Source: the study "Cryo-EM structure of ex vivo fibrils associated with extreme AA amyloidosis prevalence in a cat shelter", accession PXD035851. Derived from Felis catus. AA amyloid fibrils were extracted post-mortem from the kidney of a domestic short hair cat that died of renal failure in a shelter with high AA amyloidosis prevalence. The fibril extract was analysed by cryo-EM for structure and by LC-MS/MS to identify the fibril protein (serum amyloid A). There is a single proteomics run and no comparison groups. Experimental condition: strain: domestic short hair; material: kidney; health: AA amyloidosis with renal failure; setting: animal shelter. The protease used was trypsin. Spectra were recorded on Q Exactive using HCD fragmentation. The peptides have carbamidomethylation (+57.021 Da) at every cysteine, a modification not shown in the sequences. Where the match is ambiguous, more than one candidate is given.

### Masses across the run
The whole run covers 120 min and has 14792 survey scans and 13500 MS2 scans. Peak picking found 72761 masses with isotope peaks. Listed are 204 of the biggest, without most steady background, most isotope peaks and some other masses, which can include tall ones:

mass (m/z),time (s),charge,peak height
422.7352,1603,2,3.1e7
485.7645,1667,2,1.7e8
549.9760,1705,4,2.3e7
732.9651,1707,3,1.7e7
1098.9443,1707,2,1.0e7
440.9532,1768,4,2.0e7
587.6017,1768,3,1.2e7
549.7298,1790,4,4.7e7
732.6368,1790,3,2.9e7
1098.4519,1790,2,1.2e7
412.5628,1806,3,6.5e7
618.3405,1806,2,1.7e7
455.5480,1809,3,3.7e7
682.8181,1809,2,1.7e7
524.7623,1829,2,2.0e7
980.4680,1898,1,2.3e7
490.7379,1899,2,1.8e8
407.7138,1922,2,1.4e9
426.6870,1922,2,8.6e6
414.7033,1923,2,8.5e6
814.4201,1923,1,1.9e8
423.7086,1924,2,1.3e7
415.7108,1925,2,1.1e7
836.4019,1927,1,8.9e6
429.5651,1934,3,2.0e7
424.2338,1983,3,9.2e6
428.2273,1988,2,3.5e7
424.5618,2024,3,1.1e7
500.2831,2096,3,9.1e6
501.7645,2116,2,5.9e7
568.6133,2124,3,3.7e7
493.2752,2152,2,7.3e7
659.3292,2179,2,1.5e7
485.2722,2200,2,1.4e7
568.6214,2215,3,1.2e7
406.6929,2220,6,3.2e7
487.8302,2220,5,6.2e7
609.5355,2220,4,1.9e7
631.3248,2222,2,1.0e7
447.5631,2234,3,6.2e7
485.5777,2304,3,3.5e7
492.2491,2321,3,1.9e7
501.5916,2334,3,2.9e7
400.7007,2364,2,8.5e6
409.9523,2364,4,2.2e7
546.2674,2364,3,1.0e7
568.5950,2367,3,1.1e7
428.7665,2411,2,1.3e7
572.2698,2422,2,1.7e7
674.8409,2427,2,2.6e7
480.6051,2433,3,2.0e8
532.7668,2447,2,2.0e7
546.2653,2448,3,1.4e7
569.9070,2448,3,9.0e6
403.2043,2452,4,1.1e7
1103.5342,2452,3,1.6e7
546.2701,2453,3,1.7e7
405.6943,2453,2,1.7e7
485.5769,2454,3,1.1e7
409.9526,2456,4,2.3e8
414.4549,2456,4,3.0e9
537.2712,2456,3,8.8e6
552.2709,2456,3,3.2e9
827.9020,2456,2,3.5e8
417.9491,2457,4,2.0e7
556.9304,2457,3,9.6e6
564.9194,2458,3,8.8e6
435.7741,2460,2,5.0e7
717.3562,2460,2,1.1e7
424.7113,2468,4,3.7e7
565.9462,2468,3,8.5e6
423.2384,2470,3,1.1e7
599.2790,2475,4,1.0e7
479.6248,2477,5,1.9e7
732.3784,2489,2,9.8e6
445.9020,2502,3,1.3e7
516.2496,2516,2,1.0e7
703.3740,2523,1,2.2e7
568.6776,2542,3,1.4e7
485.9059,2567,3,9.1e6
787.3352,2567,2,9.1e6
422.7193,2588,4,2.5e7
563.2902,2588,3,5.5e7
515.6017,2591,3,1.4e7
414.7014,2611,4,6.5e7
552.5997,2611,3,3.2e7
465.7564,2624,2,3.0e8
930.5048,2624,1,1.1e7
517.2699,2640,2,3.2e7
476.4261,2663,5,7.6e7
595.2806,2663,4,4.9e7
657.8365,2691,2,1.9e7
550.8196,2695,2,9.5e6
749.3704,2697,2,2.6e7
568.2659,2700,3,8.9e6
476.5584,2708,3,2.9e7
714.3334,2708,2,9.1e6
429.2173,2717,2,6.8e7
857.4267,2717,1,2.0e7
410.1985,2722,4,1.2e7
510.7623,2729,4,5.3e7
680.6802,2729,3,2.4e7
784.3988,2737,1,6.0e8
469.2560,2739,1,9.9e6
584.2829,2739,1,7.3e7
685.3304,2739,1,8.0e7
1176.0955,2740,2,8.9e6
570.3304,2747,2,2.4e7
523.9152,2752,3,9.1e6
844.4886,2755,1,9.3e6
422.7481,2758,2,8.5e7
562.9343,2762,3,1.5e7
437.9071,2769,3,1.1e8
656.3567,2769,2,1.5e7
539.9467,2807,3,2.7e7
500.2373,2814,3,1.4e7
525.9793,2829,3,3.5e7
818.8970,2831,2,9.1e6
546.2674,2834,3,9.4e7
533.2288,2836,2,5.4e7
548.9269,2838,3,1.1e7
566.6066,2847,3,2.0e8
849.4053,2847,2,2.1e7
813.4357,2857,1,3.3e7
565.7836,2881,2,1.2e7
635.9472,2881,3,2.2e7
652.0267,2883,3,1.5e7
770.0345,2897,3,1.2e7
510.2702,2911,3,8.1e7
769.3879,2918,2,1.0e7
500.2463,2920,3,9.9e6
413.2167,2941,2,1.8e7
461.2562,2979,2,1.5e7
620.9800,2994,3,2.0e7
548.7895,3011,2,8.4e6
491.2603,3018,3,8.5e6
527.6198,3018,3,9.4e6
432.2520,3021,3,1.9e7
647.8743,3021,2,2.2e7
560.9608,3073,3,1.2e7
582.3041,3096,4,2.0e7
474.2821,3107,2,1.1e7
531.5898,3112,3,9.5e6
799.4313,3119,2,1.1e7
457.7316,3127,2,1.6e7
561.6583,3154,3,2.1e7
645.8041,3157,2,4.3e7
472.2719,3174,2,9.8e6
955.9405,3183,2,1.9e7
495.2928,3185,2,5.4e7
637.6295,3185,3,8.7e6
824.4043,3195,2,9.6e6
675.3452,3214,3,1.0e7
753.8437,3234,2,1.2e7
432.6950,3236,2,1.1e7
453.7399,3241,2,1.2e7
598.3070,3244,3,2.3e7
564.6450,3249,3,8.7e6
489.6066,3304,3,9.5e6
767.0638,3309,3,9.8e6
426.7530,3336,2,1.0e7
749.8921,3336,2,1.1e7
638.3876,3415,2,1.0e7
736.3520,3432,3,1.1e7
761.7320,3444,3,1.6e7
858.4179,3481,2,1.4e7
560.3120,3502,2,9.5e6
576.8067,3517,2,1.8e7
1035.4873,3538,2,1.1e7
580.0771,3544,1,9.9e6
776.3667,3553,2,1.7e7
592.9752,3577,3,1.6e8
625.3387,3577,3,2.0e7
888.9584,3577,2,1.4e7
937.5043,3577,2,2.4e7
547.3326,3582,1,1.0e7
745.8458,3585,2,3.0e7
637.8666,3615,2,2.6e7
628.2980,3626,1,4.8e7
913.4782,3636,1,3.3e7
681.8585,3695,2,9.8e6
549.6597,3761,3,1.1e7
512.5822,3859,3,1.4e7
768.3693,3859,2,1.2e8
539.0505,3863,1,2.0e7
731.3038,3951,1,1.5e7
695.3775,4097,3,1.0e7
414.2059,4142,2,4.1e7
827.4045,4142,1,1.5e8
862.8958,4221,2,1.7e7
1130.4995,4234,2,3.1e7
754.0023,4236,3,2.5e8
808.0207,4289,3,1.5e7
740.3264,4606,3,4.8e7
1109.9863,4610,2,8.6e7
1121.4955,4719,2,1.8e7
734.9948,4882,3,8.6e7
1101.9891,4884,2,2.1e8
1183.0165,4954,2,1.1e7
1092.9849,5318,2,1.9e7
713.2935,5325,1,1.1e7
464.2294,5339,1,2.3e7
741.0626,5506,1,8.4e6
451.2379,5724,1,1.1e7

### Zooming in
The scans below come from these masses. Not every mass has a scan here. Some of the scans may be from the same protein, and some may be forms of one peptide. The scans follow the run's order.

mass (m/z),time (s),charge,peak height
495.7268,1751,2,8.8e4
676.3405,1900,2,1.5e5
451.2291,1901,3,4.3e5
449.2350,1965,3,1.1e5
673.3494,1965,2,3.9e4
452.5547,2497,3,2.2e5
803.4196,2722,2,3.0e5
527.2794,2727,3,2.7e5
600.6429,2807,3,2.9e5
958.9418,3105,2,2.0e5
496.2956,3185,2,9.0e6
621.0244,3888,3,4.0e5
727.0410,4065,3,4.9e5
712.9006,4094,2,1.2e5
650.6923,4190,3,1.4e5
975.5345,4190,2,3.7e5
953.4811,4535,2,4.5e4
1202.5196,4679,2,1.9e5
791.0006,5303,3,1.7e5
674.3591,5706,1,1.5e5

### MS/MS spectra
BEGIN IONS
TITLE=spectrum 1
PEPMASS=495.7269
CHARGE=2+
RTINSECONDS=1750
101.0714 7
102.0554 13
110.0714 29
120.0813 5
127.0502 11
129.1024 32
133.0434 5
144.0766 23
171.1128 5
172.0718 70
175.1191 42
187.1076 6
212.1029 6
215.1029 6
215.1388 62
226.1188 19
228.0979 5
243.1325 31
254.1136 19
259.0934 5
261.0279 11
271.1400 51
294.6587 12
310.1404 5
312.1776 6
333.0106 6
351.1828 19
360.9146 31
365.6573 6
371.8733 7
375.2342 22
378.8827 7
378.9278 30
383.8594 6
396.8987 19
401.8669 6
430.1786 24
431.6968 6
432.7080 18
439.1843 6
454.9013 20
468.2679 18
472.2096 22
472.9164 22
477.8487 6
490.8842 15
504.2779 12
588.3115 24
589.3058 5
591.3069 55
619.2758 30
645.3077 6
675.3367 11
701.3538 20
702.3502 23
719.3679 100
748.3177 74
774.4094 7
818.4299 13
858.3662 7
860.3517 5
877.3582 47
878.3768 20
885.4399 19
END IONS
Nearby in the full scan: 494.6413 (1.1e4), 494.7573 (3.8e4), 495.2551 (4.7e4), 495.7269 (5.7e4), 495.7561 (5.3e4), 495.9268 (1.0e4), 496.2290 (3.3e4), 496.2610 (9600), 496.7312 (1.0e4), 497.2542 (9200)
Best match: IEEFCHR
Reliability: 0.99
From: Protein disulfide-isomerase (P4HB, A0ABI7YP54)
What each peak is:
| m/z | ion |
|---|---|
| 102.0554 | imm. E |
| 110.0714 | imm. H |
| 120.0813 | imm. F |
| 133.0434 | imm. C(cam) |
| 175.1191 | y1 |
| 215.1388 | a2 |
| 243.1325 | b2 |
| 310.1404 | y4++ |
| 312.1776 | y2 |
| 365.6573 | y5-H2O++ |
| 430.1786 | y6-H2O++ |
| 439.1843 | y6++ |
| 472.2096 | y3 |
| 619.2758 | y4 |
| 748.3177 | y5 |
| 877.3582 | y6 |

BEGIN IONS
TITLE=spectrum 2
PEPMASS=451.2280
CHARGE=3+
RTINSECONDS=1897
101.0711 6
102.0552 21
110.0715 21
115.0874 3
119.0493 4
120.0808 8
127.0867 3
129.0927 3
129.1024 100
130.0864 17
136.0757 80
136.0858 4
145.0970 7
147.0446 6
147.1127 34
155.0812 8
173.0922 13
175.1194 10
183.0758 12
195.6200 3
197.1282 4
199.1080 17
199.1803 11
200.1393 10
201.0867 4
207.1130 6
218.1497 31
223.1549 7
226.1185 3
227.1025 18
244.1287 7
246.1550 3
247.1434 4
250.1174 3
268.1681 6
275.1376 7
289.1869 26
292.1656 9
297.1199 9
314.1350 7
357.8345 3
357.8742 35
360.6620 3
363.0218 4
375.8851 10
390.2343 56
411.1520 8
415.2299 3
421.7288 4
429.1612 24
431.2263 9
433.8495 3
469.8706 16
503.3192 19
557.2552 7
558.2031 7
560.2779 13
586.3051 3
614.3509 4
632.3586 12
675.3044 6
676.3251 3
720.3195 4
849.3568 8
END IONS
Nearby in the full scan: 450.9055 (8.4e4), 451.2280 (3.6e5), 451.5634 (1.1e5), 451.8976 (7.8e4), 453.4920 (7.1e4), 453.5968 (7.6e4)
Best match: YKPESDELTAAK
Reliability: 0.99
From: Protein disulfide-isomerase (P4HB, A0ABI7YP54)
What each peak is:
| m/z | ion |
|---|---|
| 102.0552 | imm. E |
| 129.1024 | y1-H2O |
| 130.0864 | y1-NH3 |
| 136.0757 | imm. Y |
| 145.0970 | y3++ |
| 147.1127 | y1 |
| 195.6200 | y4++ |
| 200.1393 | y2-H2O |
| 218.1497 | y2 |
| 226.1185 | internal TAA-H2O |
| 244.1287 | internal TAA |
| 275.1376 | b2-NH3 |
| 289.1869 | y3 |
| 292.1656 | b2 |
| 314.1350 | internal PES |
| 360.6620 | b6++ |
| 390.2343 | y4 |
| 429.1612 | internal PESD |
| 503.3192 | y5 |
| 558.2031 | internal PESDE |
| 614.3509 | y6-H2O |
| 632.3586 | y6 |
| 720.3195 | b6 |
| 849.3568 | b7 |

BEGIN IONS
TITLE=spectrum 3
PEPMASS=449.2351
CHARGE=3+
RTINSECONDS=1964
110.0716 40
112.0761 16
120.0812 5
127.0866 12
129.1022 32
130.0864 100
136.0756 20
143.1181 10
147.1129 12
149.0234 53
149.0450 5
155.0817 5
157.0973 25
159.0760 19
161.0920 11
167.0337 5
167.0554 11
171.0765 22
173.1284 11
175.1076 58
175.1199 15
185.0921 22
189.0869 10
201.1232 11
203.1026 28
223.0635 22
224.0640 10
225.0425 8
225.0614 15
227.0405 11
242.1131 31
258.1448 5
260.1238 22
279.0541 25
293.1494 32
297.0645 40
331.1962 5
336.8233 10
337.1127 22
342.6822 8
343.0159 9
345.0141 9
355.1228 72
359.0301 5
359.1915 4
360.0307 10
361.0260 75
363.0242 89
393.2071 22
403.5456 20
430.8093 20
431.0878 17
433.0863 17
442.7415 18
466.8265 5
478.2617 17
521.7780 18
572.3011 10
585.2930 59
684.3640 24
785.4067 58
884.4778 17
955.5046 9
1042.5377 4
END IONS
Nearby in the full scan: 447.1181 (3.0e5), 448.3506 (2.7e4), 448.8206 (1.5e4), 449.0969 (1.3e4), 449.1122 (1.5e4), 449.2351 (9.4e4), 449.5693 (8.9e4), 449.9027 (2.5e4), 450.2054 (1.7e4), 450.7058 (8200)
Best match: TTTSAVTVHCLR
Reliability: 0.99
From: Carboxylic ester hydrolase (CES1, A0ABI7W0T3)
What each peak is:
| m/z | ion |
|---|---|
| 110.0716 | imm. H |
| 175.1076 | a2 |
| 175.1199 | y1 |
| 185.0921 | b2-H2O |
| 203.1026 | b2 |
| 242.1131 | internal TSA-H2O |
| 258.1448 | internal SAV |
| 260.1238 | internal TSA |
| 293.1494 | y4++ |
| 342.6822 | y5++ |
| 359.1915 | internal TSAV |
| 393.2071 | y6++ |
| 442.7415 | y7++ |
| 478.2617 | y8++ |
| 521.7780 | y9++ |
| 572.3011 | y10++ |
| 585.2930 | y4 |
| 684.3640 | y5 |
| 785.4067 | y6 |
| 884.4778 | y7 |
| 955.5046 | y8 |
| 1042.5377 | y9 |

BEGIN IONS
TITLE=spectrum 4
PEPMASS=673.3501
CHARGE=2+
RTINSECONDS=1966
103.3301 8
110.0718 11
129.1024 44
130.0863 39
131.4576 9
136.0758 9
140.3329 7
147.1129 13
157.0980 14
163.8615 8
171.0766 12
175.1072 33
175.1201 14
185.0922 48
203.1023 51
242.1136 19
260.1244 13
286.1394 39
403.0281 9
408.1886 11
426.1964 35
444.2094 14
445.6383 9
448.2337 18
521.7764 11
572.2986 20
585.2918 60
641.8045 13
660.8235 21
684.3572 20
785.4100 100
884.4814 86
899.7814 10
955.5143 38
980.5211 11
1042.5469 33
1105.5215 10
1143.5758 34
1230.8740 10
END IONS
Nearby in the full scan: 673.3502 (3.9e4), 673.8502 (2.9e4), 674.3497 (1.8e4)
The same neutral mass as scan 3, in a different charge state and at about the same time. The peaks in common include scan 3's y4, y5, y6, y7, y8, y9, y9++ and y10++.
Best match: TTTSAVTVHCLR
Reliability: 0.99
From: Carboxylic ester hydrolase (CES1, A0ABI7W0T3)
What each peak is:
| m/z | ion |
|---|---|
| 110.0718 | imm. H |
| 175.1072 | a2 |
| 175.1201 | y1 |
| 185.0922 | b2-H2O |
| 203.1023 | b2 |
| 242.1136 | internal TSA-H2O |
| 260.1244 | internal TSA |
| 286.1394 | b3-H2O |
| 444.2094 | b5-H2O |
| 448.2337 | y3 |
| 521.7764 | y9++ |
| 572.2986 | y10++ |
| 585.2918 | y4 |
| 684.3572 | y5 |
| 785.4100 | y6 |
| 884.4814 | y7 |
| 955.5143 | y8 |
| 1042.5469 | y9 |

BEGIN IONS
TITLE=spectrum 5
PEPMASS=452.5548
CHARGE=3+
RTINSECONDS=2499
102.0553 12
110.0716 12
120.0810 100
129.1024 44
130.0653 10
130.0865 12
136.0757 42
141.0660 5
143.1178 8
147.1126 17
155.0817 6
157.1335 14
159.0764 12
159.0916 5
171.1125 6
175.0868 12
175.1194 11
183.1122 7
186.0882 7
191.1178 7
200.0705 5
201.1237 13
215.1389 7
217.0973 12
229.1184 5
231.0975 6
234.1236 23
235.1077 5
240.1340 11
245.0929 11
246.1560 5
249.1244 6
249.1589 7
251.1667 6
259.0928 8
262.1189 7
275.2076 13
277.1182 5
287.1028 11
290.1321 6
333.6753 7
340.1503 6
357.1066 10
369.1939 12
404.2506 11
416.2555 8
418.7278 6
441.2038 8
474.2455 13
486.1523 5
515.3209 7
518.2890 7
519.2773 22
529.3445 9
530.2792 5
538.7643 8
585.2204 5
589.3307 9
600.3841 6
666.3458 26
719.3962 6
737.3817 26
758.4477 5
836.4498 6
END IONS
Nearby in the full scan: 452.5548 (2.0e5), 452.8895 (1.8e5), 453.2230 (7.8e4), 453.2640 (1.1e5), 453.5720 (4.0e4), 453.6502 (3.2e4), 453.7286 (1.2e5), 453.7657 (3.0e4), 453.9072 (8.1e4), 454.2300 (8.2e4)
Best match: NFEEVAFDEKK
Reliability: 0.99
From: Protein disulfide-isomerase (P4HB, A0ABI7YP54)
What each peak is:
| m/z | ion |
|---|---|
| 102.0553 | imm. E |
| 120.0810 | imm. F |
| 129.1024 | y1-H2O |
| 130.0865 | y1-NH3 |
| 143.1178 | internal VA-CO |
| 147.1126 | y1 |
| 171.1125 | internal VA |
| 201.1237 | internal EV-CO |
| 229.1184 | internal EV |
| 231.0975 | internal EE-CO |
| 234.1236 | a2 |
| 245.0929 | b2-NH3 |
| 249.1244 | internal FE-CO |
| 259.0928 | internal EE |
| 262.1189 | b2 |
| 275.2076 | y2 |
| 277.1182 | internal FE |
| 333.6753 | y5++ |
| 369.1939 | y6++ |
| 404.2506 | y3 |
| 418.7278 | y7++ |
| 474.2455 | y8-H2O++ |
| 519.2773 | y4 |
| 538.7643 | y9-H2O++ |
| 666.3458 | y5 |
| 737.3817 | y6 |
| 836.4498 | y7 |

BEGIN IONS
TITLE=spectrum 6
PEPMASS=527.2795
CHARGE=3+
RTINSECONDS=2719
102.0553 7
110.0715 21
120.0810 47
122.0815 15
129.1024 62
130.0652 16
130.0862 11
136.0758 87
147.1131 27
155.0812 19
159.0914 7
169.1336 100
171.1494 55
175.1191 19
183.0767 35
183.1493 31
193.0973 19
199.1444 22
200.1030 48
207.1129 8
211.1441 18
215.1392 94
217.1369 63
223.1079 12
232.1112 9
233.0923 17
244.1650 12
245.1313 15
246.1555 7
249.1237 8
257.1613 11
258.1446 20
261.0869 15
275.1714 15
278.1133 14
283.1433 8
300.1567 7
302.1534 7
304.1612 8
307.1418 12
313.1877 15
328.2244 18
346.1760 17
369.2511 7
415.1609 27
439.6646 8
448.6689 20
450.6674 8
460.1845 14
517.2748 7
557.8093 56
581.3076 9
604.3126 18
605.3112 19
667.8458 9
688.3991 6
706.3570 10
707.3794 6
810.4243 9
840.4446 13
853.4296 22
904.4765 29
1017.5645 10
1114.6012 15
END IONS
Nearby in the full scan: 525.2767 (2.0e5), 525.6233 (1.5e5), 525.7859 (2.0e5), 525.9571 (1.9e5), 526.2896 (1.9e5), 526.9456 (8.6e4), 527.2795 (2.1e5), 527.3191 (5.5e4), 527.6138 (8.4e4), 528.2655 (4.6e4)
Best match: LMGYPLSEGKLDQK isolated at M+1
Reliability: 0.99
From: Carboxylic ester hydrolase (CES1, A0ABI7W0T3)
What each peak is:
| m/z | ion |
|---|---|
| 102.0553 | imm. E |
| 129.1024 | y1-H2O |
| 130.0862 | y1-NH3 |
| 136.0758 | imm. Y |
| 147.1131 | y1 |
| 217.1369 | a2 |
| 245.1313 | b2 |
| 257.1613 | y2-H2O |
| 258.1446 | y2-NH3 |
| 275.1714 | y2 |
| 302.1534 | b3 |
| 557.8093 | y10++ |
| 667.8458 | y12++ |
| 688.3991 | y6 |
| 904.4765 | y8 |
| 1017.5645 | y9 |
| 1114.6012 | y10 |

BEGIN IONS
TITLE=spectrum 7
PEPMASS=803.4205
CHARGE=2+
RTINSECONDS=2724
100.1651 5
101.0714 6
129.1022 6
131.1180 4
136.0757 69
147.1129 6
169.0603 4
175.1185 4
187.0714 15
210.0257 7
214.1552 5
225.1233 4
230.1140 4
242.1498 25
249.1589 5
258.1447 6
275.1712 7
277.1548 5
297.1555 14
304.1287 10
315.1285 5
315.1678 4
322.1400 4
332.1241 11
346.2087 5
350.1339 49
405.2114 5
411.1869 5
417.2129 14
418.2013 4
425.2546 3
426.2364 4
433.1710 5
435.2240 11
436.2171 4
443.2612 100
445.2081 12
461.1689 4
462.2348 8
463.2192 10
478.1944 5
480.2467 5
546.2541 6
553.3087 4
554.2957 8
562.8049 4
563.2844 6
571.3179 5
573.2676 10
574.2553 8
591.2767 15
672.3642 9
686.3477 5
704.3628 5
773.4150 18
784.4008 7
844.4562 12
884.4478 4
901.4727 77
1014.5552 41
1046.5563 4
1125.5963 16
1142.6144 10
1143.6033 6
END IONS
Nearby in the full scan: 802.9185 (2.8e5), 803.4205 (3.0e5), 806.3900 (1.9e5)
Best match: EGYLQIGATTQPAQK isolated at M+1
Reliability: 0.99
From: Carboxylic ester hydrolase (CES1, A0ABI7W0T3)
What each peak is:
| m/z | ion |
|---|---|
| 101.0714 | imm. Q |
| 129.1022 | y1-H2O |
| 136.0757 | imm. Y |
| 147.1129 | y1 |
| 169.0603 | b2-H2O |
| 187.0714 | b2 |
| 214.1552 | internal LQ-CO |
| 230.1140 | internal TQ |
| 242.1498 | internal LQ |
| 249.1589 | internal YL-CO |
| 258.1447 | y2-NH3 |
| 275.1712 | y2 |
| 277.1548 | internal YL |
| 297.1555 | internal QPA |
| 322.1400 | a3 |
| 332.1241 | b3-H2O |
| 346.2087 | y3 |
| 350.1339 | b3 |
| 405.2114 | internal YLQ |
| 426.2364 | y4-NH3 |
| 435.2240 | a4 |
| 443.2612 | y4 |
| 445.2081 | b4-H2O |
| 462.2348 | internal GYLQ |
| 463.2192 | b4 |
| 554.2957 | y5-NH3 |
| 562.8049 | y11-H2O++ |
| 563.2844 | a5 |
| 571.3179 | y5 |
| 573.2676 | b5-H2O |
| 574.2553 | b5-NH3 |
| 591.2767 | b5 |
| 672.3642 | y6 |
| 686.3477 | b6-H2O |
| 704.3628 | b6 |
| 773.4150 | y7 |
| 844.4562 | y8 |
| 884.4478 | y9-NH3 |
| 901.4727 | y9 |
| 1014.5552 | y10 |
| 1125.5963 | y11-NH3 |
| 1142.6144 | y11 |

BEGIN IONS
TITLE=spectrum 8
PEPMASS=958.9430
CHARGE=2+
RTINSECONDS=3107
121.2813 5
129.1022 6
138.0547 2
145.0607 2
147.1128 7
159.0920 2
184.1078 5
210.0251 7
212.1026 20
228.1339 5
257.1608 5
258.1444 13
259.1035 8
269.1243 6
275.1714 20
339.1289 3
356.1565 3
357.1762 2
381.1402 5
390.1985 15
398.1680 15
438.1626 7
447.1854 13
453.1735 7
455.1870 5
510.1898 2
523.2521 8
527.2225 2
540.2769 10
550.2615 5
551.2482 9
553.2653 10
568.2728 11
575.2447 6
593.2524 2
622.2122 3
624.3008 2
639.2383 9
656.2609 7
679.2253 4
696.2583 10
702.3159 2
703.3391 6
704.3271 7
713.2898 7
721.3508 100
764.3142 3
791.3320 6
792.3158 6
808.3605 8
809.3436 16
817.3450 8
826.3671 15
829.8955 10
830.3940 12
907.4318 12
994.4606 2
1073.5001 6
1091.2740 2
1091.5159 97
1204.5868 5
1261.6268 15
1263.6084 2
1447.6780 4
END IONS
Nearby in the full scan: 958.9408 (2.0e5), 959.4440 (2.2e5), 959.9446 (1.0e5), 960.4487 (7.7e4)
Best match: SGNPNGEGLPSWPAYDQK
Reliability: 0.99
From: Carboxylic ester hydrolase (CES1, A0ABI7W0T3)
What each peak is:
| m/z | ion |
|---|---|
| 129.1022 | y1-H2O |
| 145.0607 | b2 |
| 147.1128 | y1 |
| 159.0920 | imm. W |
| 184.1078 | internal NP-CO |
| 212.1026 | internal NP |
| 257.1608 | y2-H2O |
| 258.1444 | y2-NH3 |
| 259.1035 | b3 |
| 269.1243 | internal GNP |
| 275.1714 | y2 |
| 339.1289 | b4-NH3 |
| 356.1565 | b4 |
| 357.1762 | internal GEGL |
| 390.1985 | y3 |
| 398.1680 | internal PNGE |
| 447.1854 | internal PAYD |
| 453.1735 | b5-NH3 |
| 455.1870 | internal PNGEG |
| 510.1898 | b6-NH3 |
| 527.2225 | b6 |
| 553.2653 | y4 |
| 568.2728 | internal PNGEGL |
| 575.2447 | internal PAYDQ |
| 624.3008 | y5 |
| 639.2383 | b7-NH3 |
| 656.2609 | b7 |
| 696.2583 | b8-NH3 |
| 703.3391 | y6-H2O |
| 704.3271 | y6-NH3 |
| 713.2898 | b8 |
| 721.3508 | y6 |
| 808.3605 | b9-H2O |
| 809.3436 | b9-NH3 |
| 826.3671 | b9 |
| 829.8955 | y15++ |
| 830.3940 | y15++ isotope |
| 907.4318 | y7 |
| 994.4606 | y8 |
| 1073.5001 | y9-H2O |
| 1091.5159 | y9 |
| 1204.5868 | y10 |
| 1261.6268 | y11 |
| 1447.6780 | y13 |

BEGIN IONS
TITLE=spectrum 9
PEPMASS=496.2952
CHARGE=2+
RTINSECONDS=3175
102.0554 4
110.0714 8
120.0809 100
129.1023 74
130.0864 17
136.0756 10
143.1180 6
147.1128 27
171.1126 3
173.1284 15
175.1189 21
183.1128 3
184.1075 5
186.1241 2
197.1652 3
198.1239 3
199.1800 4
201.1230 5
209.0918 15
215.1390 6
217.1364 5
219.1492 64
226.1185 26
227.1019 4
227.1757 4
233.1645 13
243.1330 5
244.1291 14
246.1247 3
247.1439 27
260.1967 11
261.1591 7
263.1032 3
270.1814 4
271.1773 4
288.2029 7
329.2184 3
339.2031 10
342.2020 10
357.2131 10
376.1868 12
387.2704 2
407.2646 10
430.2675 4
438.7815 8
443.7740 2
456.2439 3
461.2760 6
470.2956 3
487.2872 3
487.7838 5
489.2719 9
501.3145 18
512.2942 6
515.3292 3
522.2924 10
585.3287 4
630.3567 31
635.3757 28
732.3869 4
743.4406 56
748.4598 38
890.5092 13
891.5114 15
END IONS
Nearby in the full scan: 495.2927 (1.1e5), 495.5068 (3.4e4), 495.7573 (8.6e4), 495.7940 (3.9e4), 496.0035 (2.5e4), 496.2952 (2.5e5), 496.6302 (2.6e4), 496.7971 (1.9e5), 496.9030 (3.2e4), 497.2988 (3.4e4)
Best match: DKLLDFIK
Reliability: 0.99
From: Protein disulfide-isomerase (P4HB, A0ABI7YP54)
What each peak is:
| m/z | ion |
|---|---|
| 120.0809 | imm. F |
| 129.1023 | y1-H2O |
| 130.0864 | y1-NH3 |
| 147.1128 | y1 |
| 226.1185 | b2-H2O |
| 227.1019 | b2-NH3 |
| 244.1291 | b2 |
| 260.1967 | y2 |
| 329.2184 | a3 |
| 339.2031 | b3-H2O |
| 342.2020 | internal LLD |
| 357.2131 | b3 |
| 376.1868 | internal LDF |
| 407.2646 | y3 |
| 430.2675 | y7-NH3++ |
| 438.7815 | y7++ |
| 470.2956 | b4 |
| 487.2872 | parent-H2O++ |
| 487.7838 | parent-NH3++ |
| 489.2719 | internal LLDF |
| 522.2924 | y4 |
| 585.3287 | b5 |
| 635.3757 | y5 |
| 732.3869 | b6 |
| 748.4598 | y6 |

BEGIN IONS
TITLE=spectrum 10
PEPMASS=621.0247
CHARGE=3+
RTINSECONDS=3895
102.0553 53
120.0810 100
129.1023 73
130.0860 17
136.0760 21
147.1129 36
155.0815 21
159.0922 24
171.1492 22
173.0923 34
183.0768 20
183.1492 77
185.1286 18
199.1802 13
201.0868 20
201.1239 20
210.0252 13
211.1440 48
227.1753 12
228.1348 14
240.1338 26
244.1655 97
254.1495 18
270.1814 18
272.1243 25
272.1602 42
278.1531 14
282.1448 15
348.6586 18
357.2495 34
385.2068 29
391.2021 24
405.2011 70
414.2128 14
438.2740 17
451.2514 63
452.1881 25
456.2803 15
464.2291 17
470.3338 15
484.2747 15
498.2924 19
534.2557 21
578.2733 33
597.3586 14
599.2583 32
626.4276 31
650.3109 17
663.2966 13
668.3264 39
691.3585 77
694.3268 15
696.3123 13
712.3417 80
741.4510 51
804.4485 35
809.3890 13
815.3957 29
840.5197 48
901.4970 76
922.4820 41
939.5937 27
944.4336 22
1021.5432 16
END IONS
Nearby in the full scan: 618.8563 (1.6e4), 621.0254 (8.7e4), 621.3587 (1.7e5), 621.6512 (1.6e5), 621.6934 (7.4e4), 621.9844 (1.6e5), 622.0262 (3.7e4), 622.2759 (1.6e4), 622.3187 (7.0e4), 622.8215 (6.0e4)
Best match: ENHAFLPIVVDGVLLPK
Reliability: 0.99
From: Carboxylic ester hydrolase (CES1, A0ABI7W0T3)
What each peak is:
| m/z | ion |
|---|---|
| 102.0553 | a1 |
| 120.0810 | imm. F |
| 129.1023 | y1-H2O |
| 130.0860 | y1-NH3 |
| 147.1129 | y1 |
| 244.1655 | y2 |
| 270.1814 | internal GVL |
| 272.1243 | internal VDG |
| 357.2495 | y3 |
| 385.2068 | internal DGVL |
| 405.2011 | b7++ |
| 452.1881 | b4 |
| 470.3338 | y4 |
| 599.2583 | b5 |
| 626.4276 | y6 |
| 694.3268 | b6-H2O |
| 712.3417 | b6 |
| 741.4510 | y7 |
| 809.3890 | b7 |
| 840.5197 | y8 |
| 922.4820 | b8 |
| 939.5937 | y9 |
| 1021.5432 | b9 |
Probable co-eluting peptide: EAVEKEFEPLLNWMK [z=3] - b2 201.0868, y2 278.1531, y4 578.2733, y5 691.3585, y6 804.4485, y7 901.4970

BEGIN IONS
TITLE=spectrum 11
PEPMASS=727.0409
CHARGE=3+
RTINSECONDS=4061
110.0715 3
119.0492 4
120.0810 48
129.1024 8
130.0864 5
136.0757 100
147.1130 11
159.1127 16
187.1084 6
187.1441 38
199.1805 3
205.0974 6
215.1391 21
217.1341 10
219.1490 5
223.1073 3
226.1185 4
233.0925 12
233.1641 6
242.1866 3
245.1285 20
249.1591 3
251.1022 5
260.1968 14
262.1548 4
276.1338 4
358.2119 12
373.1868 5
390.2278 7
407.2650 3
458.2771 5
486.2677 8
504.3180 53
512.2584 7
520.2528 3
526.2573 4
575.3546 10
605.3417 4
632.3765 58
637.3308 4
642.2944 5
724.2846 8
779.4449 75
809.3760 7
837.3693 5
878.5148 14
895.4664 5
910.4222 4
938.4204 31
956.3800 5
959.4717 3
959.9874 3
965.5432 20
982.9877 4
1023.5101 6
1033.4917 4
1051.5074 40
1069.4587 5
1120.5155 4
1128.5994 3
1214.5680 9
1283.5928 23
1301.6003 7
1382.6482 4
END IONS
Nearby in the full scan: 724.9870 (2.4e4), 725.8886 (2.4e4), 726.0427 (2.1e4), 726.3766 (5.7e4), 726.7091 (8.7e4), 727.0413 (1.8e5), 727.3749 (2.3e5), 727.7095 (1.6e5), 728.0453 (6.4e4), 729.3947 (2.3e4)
Best match: TLIGDHGDELYSVFGAPFLK
Reliability: 0.99
From: Carboxylic ester hydrolase (CES1, A0ABI7W0T3)
What each peak is:
| m/z | ion |
|---|---|
| 110.0715 | imm. H |
| 120.0810 | imm. F |
| 129.1024 | y1-H2O |
| 130.0864 | y1-NH3 |
| 136.0757 | imm. Y |
| 147.1130 | y1 |
| 159.1127 | internal SV-CO |
| 187.1084 | internal SV |
| 187.1441 | a2 |
| 205.0974 | internal FG |
| 215.1391 | b2 |
| 217.1341 | internal PF-CO |
| 223.1073 | internal YS-CO |
| 226.1185 | internal GAP |
| 233.0925 | internal YS-H2O |
| 242.1866 | y2-H2O |
| 245.1285 | internal PF |
| 251.1022 | internal YS |
| 260.1968 | y2 |
| 276.1338 | internal FGA |
| 358.2119 | internal PFL |
| 373.1868 | internal FGAP |
| 390.2278 | y7++ |
| 407.2650 | y3 |
| 504.3180 | y4 |
| 526.2573 | b10++ |
| 575.3546 | y5 |
| 632.3765 | y6 |
| 637.3308 | b6 |
| 642.2944 | b12-H2O++ |
| 779.4449 | y7 |
| 809.3760 | b8 |
| 878.5148 | y8 |
| 910.4222 | a9 |
| 938.4204 | b9 |
| 965.5432 | y9 |
| 982.9877 | y18++ |
| 1023.5101 | a10 |
| 1033.4917 | b10-H2O |
| 1051.5074 | b10 |
| 1128.5994 | y10 |
| 1214.5680 | b11 |
| 1283.5928 | b12-H2O |
| 1301.6003 | b12 |
| 1382.6482 | b13-H2O |

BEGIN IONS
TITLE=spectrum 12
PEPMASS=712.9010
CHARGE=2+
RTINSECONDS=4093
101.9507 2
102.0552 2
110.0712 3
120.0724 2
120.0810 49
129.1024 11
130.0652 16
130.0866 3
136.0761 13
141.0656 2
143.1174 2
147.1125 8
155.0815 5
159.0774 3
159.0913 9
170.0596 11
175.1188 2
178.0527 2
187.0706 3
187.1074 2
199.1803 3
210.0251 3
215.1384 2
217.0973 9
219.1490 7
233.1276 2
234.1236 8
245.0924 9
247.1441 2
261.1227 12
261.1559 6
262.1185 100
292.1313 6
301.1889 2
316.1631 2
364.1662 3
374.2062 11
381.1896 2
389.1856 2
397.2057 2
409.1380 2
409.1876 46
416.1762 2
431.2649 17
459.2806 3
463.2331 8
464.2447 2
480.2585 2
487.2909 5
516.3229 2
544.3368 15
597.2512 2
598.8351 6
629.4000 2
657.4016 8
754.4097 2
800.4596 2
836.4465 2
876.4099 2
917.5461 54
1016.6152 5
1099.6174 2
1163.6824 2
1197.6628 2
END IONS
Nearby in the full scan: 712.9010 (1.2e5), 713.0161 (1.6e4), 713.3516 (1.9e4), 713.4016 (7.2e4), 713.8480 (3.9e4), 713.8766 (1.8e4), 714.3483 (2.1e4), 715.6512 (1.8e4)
Best match: FNFVPYIIGINK
Reliability: 0.99
From: Carboxylic ester hydrolase (CES1, A0ABI7W0T3)
What each peak is:
| m/z | ion |
|---|---|
| 120.0810 | imm. F |
| 129.1024 | y1-H2O |
| 130.0866 | y1-NH3 |
| 136.0761 | imm. Y |
| 147.1125 | y1 |
| 219.1490 | internal FV-CO |
| 233.1276 | internal PY-CO |
| 234.1236 | a2 |
| 245.0924 | b2-NH3 |
| 247.1441 | internal FV |
| 261.1227 | internal PY |
| 261.1559 | y2 |
| 262.1185 | b2 |
| 374.2062 | internal PYI |
| 381.1896 | a3 |
| 409.1876 | b3 |
| 431.2649 | y4 |
| 459.2806 | y8++ |
| 487.2909 | internal PYII |
| 657.4016 | internal PYIIGI |
| 917.5461 | y8 |
| 1016.6152 | y9 |
| 1163.6824 | y10 |

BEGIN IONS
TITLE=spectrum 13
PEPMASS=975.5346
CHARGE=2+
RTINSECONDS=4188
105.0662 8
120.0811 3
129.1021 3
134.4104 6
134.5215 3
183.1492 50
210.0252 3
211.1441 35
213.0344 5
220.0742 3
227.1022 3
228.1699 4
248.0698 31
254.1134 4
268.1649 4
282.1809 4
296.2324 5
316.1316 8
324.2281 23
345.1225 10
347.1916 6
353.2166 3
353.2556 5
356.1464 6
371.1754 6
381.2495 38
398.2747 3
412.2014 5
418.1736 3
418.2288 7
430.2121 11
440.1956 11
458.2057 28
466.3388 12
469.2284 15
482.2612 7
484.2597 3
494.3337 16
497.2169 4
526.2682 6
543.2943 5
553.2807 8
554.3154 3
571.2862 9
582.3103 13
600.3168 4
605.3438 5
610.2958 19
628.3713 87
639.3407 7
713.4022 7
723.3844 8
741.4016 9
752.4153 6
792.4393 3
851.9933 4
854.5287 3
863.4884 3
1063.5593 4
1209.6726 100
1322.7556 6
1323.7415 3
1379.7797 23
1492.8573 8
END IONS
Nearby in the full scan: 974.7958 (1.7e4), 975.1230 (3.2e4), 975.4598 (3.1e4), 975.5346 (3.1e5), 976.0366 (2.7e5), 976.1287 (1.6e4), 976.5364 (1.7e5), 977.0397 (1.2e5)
Best match: SCPIIGIPEELIPLAAEK
Reliability: 0.99
From: Carboxylic ester hydrolase (CES1, A0ABI7W0T3)
What each peak is:
| m/z | ion |
|---|---|
| 129.1021 | y1-H2O |
| 183.1492 | internal PI-CO |
| 211.1441 | internal PI |
| 220.0742 | a2 |
| 227.1022 | internal PE |
| 248.0698 | b2 |
| 268.1649 | internal GIP |
| 282.1809 | internal PLA |
| 324.2281 | internal PII |
| 345.1225 | b3 |
| 347.1916 | y3 |
| 353.2166 | internal PLAA |
| 356.1464 | internal PEE |
| 371.1754 | internal CPI |
| 381.2495 | internal PIIG |
| 418.2288 | y4 |
| 430.2121 | a4 |
| 440.1956 | b4-H2O |
| 458.2057 | b4 |
| 469.2284 | internal IPEE |
| 482.2612 | internal PLAAE |
| 484.2597 | internal CPII |
| 494.3337 | internal PIIGI |
| 543.2943 | a5 |
| 553.2807 | b5-H2O |
| 571.2862 | b5 |
| 582.3103 | internal PEELI |
| 605.3438 | y11++ |
| 610.2958 | b6-H2O |
| 628.3713 | y6 |
| 713.4022 | a7 |
| 723.3844 | b7-H2O |
| 741.4016 | b7 |
| 851.9933 | y16++ |
| 854.5287 | y8 |
| 1209.6726 | y11 |
| 1322.7556 | y12 |
| 1379.7797 | y13 |
| 1492.8573 | y14 |

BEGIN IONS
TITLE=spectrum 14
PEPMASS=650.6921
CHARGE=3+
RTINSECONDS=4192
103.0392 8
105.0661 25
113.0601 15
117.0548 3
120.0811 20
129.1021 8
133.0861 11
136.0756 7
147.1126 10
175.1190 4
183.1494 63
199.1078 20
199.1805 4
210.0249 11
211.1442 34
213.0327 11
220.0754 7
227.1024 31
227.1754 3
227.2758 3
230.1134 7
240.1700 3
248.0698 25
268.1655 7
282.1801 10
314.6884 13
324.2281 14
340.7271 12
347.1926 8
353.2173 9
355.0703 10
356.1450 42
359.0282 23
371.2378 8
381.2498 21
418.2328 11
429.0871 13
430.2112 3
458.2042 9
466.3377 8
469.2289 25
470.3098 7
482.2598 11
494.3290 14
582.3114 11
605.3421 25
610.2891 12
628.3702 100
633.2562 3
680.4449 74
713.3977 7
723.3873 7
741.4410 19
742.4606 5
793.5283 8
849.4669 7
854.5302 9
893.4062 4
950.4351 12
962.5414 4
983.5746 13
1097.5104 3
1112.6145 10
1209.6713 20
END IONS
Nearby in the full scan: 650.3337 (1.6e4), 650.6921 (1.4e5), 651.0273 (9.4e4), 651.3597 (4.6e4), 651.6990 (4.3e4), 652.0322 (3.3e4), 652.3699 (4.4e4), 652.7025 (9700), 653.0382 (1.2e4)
Same neutral mass as scan 13, in a different charge state and at about the same time. Shared peaks include that scan's b2, b4, y3, y4, y6, y8, y11 and y11++.
Best match: SCPIIGIPEELIPLAAEK
Reliability: 0.99
From: Carboxylic ester hydrolase (CES1, A0ABI7W0T3)
What each peak is:
| m/z | ion |
|---|---|
| 129.1021 | y1-H2O |
| 147.1126 | y1 |
| 220.0754 | a2 |
| 248.0698 | b2 |
| 268.1655 | internal GIP |
| 282.1801 | internal PLA |
| 314.6884 | y6++ |
| 324.2281 | internal PII |
| 347.1926 | y3 |
| 353.2173 | internal PLAA |
| 356.1450 | internal PEE |
| 381.2498 | internal PIIG |
| 418.2328 | y4 |
| 430.2112 | a4 |
| 458.2042 | b4 |
| 469.2289 | internal IPEE |
| 482.2598 | internal PLAAE |
| 582.3114 | internal PEELI |
| 605.3421 | y11++ |
| 628.3702 | y6 |
| 723.3873 | b7-H2O |
| 741.4410 | y7 |
| 854.5302 | y8 |
| 983.5746 | y9 |
| 1112.6145 | y10 |
| 1209.6713 | y11 |

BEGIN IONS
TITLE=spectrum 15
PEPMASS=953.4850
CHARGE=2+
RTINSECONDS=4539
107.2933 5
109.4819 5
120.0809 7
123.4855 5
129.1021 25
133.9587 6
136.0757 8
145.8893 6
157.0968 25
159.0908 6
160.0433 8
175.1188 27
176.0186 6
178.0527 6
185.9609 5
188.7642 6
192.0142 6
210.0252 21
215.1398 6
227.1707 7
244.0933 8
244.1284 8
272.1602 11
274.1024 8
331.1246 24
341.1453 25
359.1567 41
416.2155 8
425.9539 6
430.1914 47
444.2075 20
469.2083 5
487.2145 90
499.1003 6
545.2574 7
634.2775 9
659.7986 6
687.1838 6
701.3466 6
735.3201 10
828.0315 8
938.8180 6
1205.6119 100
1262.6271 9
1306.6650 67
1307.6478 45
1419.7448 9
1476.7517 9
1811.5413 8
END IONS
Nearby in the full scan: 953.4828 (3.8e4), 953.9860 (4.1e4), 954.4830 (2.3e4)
Best match: unassigned

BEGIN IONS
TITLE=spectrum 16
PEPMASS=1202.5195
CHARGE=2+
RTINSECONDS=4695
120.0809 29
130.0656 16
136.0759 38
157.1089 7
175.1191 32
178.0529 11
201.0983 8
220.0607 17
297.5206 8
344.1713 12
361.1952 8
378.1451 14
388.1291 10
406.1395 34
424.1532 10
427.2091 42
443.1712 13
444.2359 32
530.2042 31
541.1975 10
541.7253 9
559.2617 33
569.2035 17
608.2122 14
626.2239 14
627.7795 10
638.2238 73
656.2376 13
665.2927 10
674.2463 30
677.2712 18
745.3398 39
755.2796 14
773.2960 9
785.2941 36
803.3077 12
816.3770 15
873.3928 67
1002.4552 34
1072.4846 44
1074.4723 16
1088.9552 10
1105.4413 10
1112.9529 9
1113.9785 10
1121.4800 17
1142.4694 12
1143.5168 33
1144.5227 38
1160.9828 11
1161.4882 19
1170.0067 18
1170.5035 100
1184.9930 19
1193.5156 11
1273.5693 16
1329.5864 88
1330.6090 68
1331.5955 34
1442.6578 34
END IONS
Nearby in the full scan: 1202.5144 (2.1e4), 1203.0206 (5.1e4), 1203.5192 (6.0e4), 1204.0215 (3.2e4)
Best match: not identified

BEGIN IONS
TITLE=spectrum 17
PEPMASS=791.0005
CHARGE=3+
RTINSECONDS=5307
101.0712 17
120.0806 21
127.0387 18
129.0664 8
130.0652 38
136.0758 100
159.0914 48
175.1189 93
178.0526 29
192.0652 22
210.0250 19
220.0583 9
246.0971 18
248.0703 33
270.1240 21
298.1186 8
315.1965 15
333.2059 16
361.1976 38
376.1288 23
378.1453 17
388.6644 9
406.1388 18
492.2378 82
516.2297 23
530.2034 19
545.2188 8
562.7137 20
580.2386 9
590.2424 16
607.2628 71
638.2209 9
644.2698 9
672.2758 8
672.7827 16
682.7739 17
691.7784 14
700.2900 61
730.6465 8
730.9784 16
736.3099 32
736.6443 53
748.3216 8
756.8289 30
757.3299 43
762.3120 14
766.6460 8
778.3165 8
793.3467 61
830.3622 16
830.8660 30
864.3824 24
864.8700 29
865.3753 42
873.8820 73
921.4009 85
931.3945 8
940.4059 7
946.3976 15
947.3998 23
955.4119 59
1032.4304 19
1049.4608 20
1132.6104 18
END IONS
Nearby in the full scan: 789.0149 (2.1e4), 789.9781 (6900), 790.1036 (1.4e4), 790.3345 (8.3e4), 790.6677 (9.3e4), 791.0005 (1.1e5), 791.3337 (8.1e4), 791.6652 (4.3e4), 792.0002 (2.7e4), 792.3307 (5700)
Best match: unknown

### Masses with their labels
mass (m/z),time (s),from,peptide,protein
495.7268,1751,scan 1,IEEFCHR,P4HB
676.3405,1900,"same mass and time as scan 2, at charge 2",YKPESDELTAAK,P4HB
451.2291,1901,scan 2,YKPESDELTAAK,P4HB
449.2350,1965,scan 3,TTTSAVTVHCLR,CES1
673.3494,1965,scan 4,TTTSAVTVHCLR,CES1
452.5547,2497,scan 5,NFEEVAFDEKK,P4HB
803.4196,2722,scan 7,EGYLQIGATTQPAQK isolated at M+1,CES1
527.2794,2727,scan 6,LMGYPLSEGKLDQK isolated at M+1,CES1
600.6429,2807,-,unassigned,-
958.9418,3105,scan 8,SGNPNGEGLPSWPAYDQK,CES1
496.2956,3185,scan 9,DKLLDFIK,P4HB
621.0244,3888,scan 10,ENHAFLPIVVDGVLLPK,CES1
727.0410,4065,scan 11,TLIGDHGDELYSVFGAPFLK,CES1
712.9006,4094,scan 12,FNFVPYIIGINK,CES1
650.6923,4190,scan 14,SCPIIGIPEELIPLAAEK,CES1
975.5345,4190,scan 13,SCPIIGIPEELIPLAAEK,CES1
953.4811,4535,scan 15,unassigned,-
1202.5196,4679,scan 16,unassigned,-
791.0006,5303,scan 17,unassigned,-
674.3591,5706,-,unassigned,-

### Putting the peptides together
- Scans 1, 2, 5 and 9: 4 peptides of Protein disulfide-isomerase (P4HB, A0ABI7YP54). These scans cover residues 225-232, 329-347 and 378-388 of its 510 residues.
- Scans 3, 4, 6, 7, 8, 10, 11, 12, 13 and 14: 8 peptides of Carboxylic ester hydrolase (CES1, A0ABI7W0T3). These scans cover residues 253-264, 291-307, 318-329, 339-352, 361-378, 484-503 and 527-559 of its 588 residues.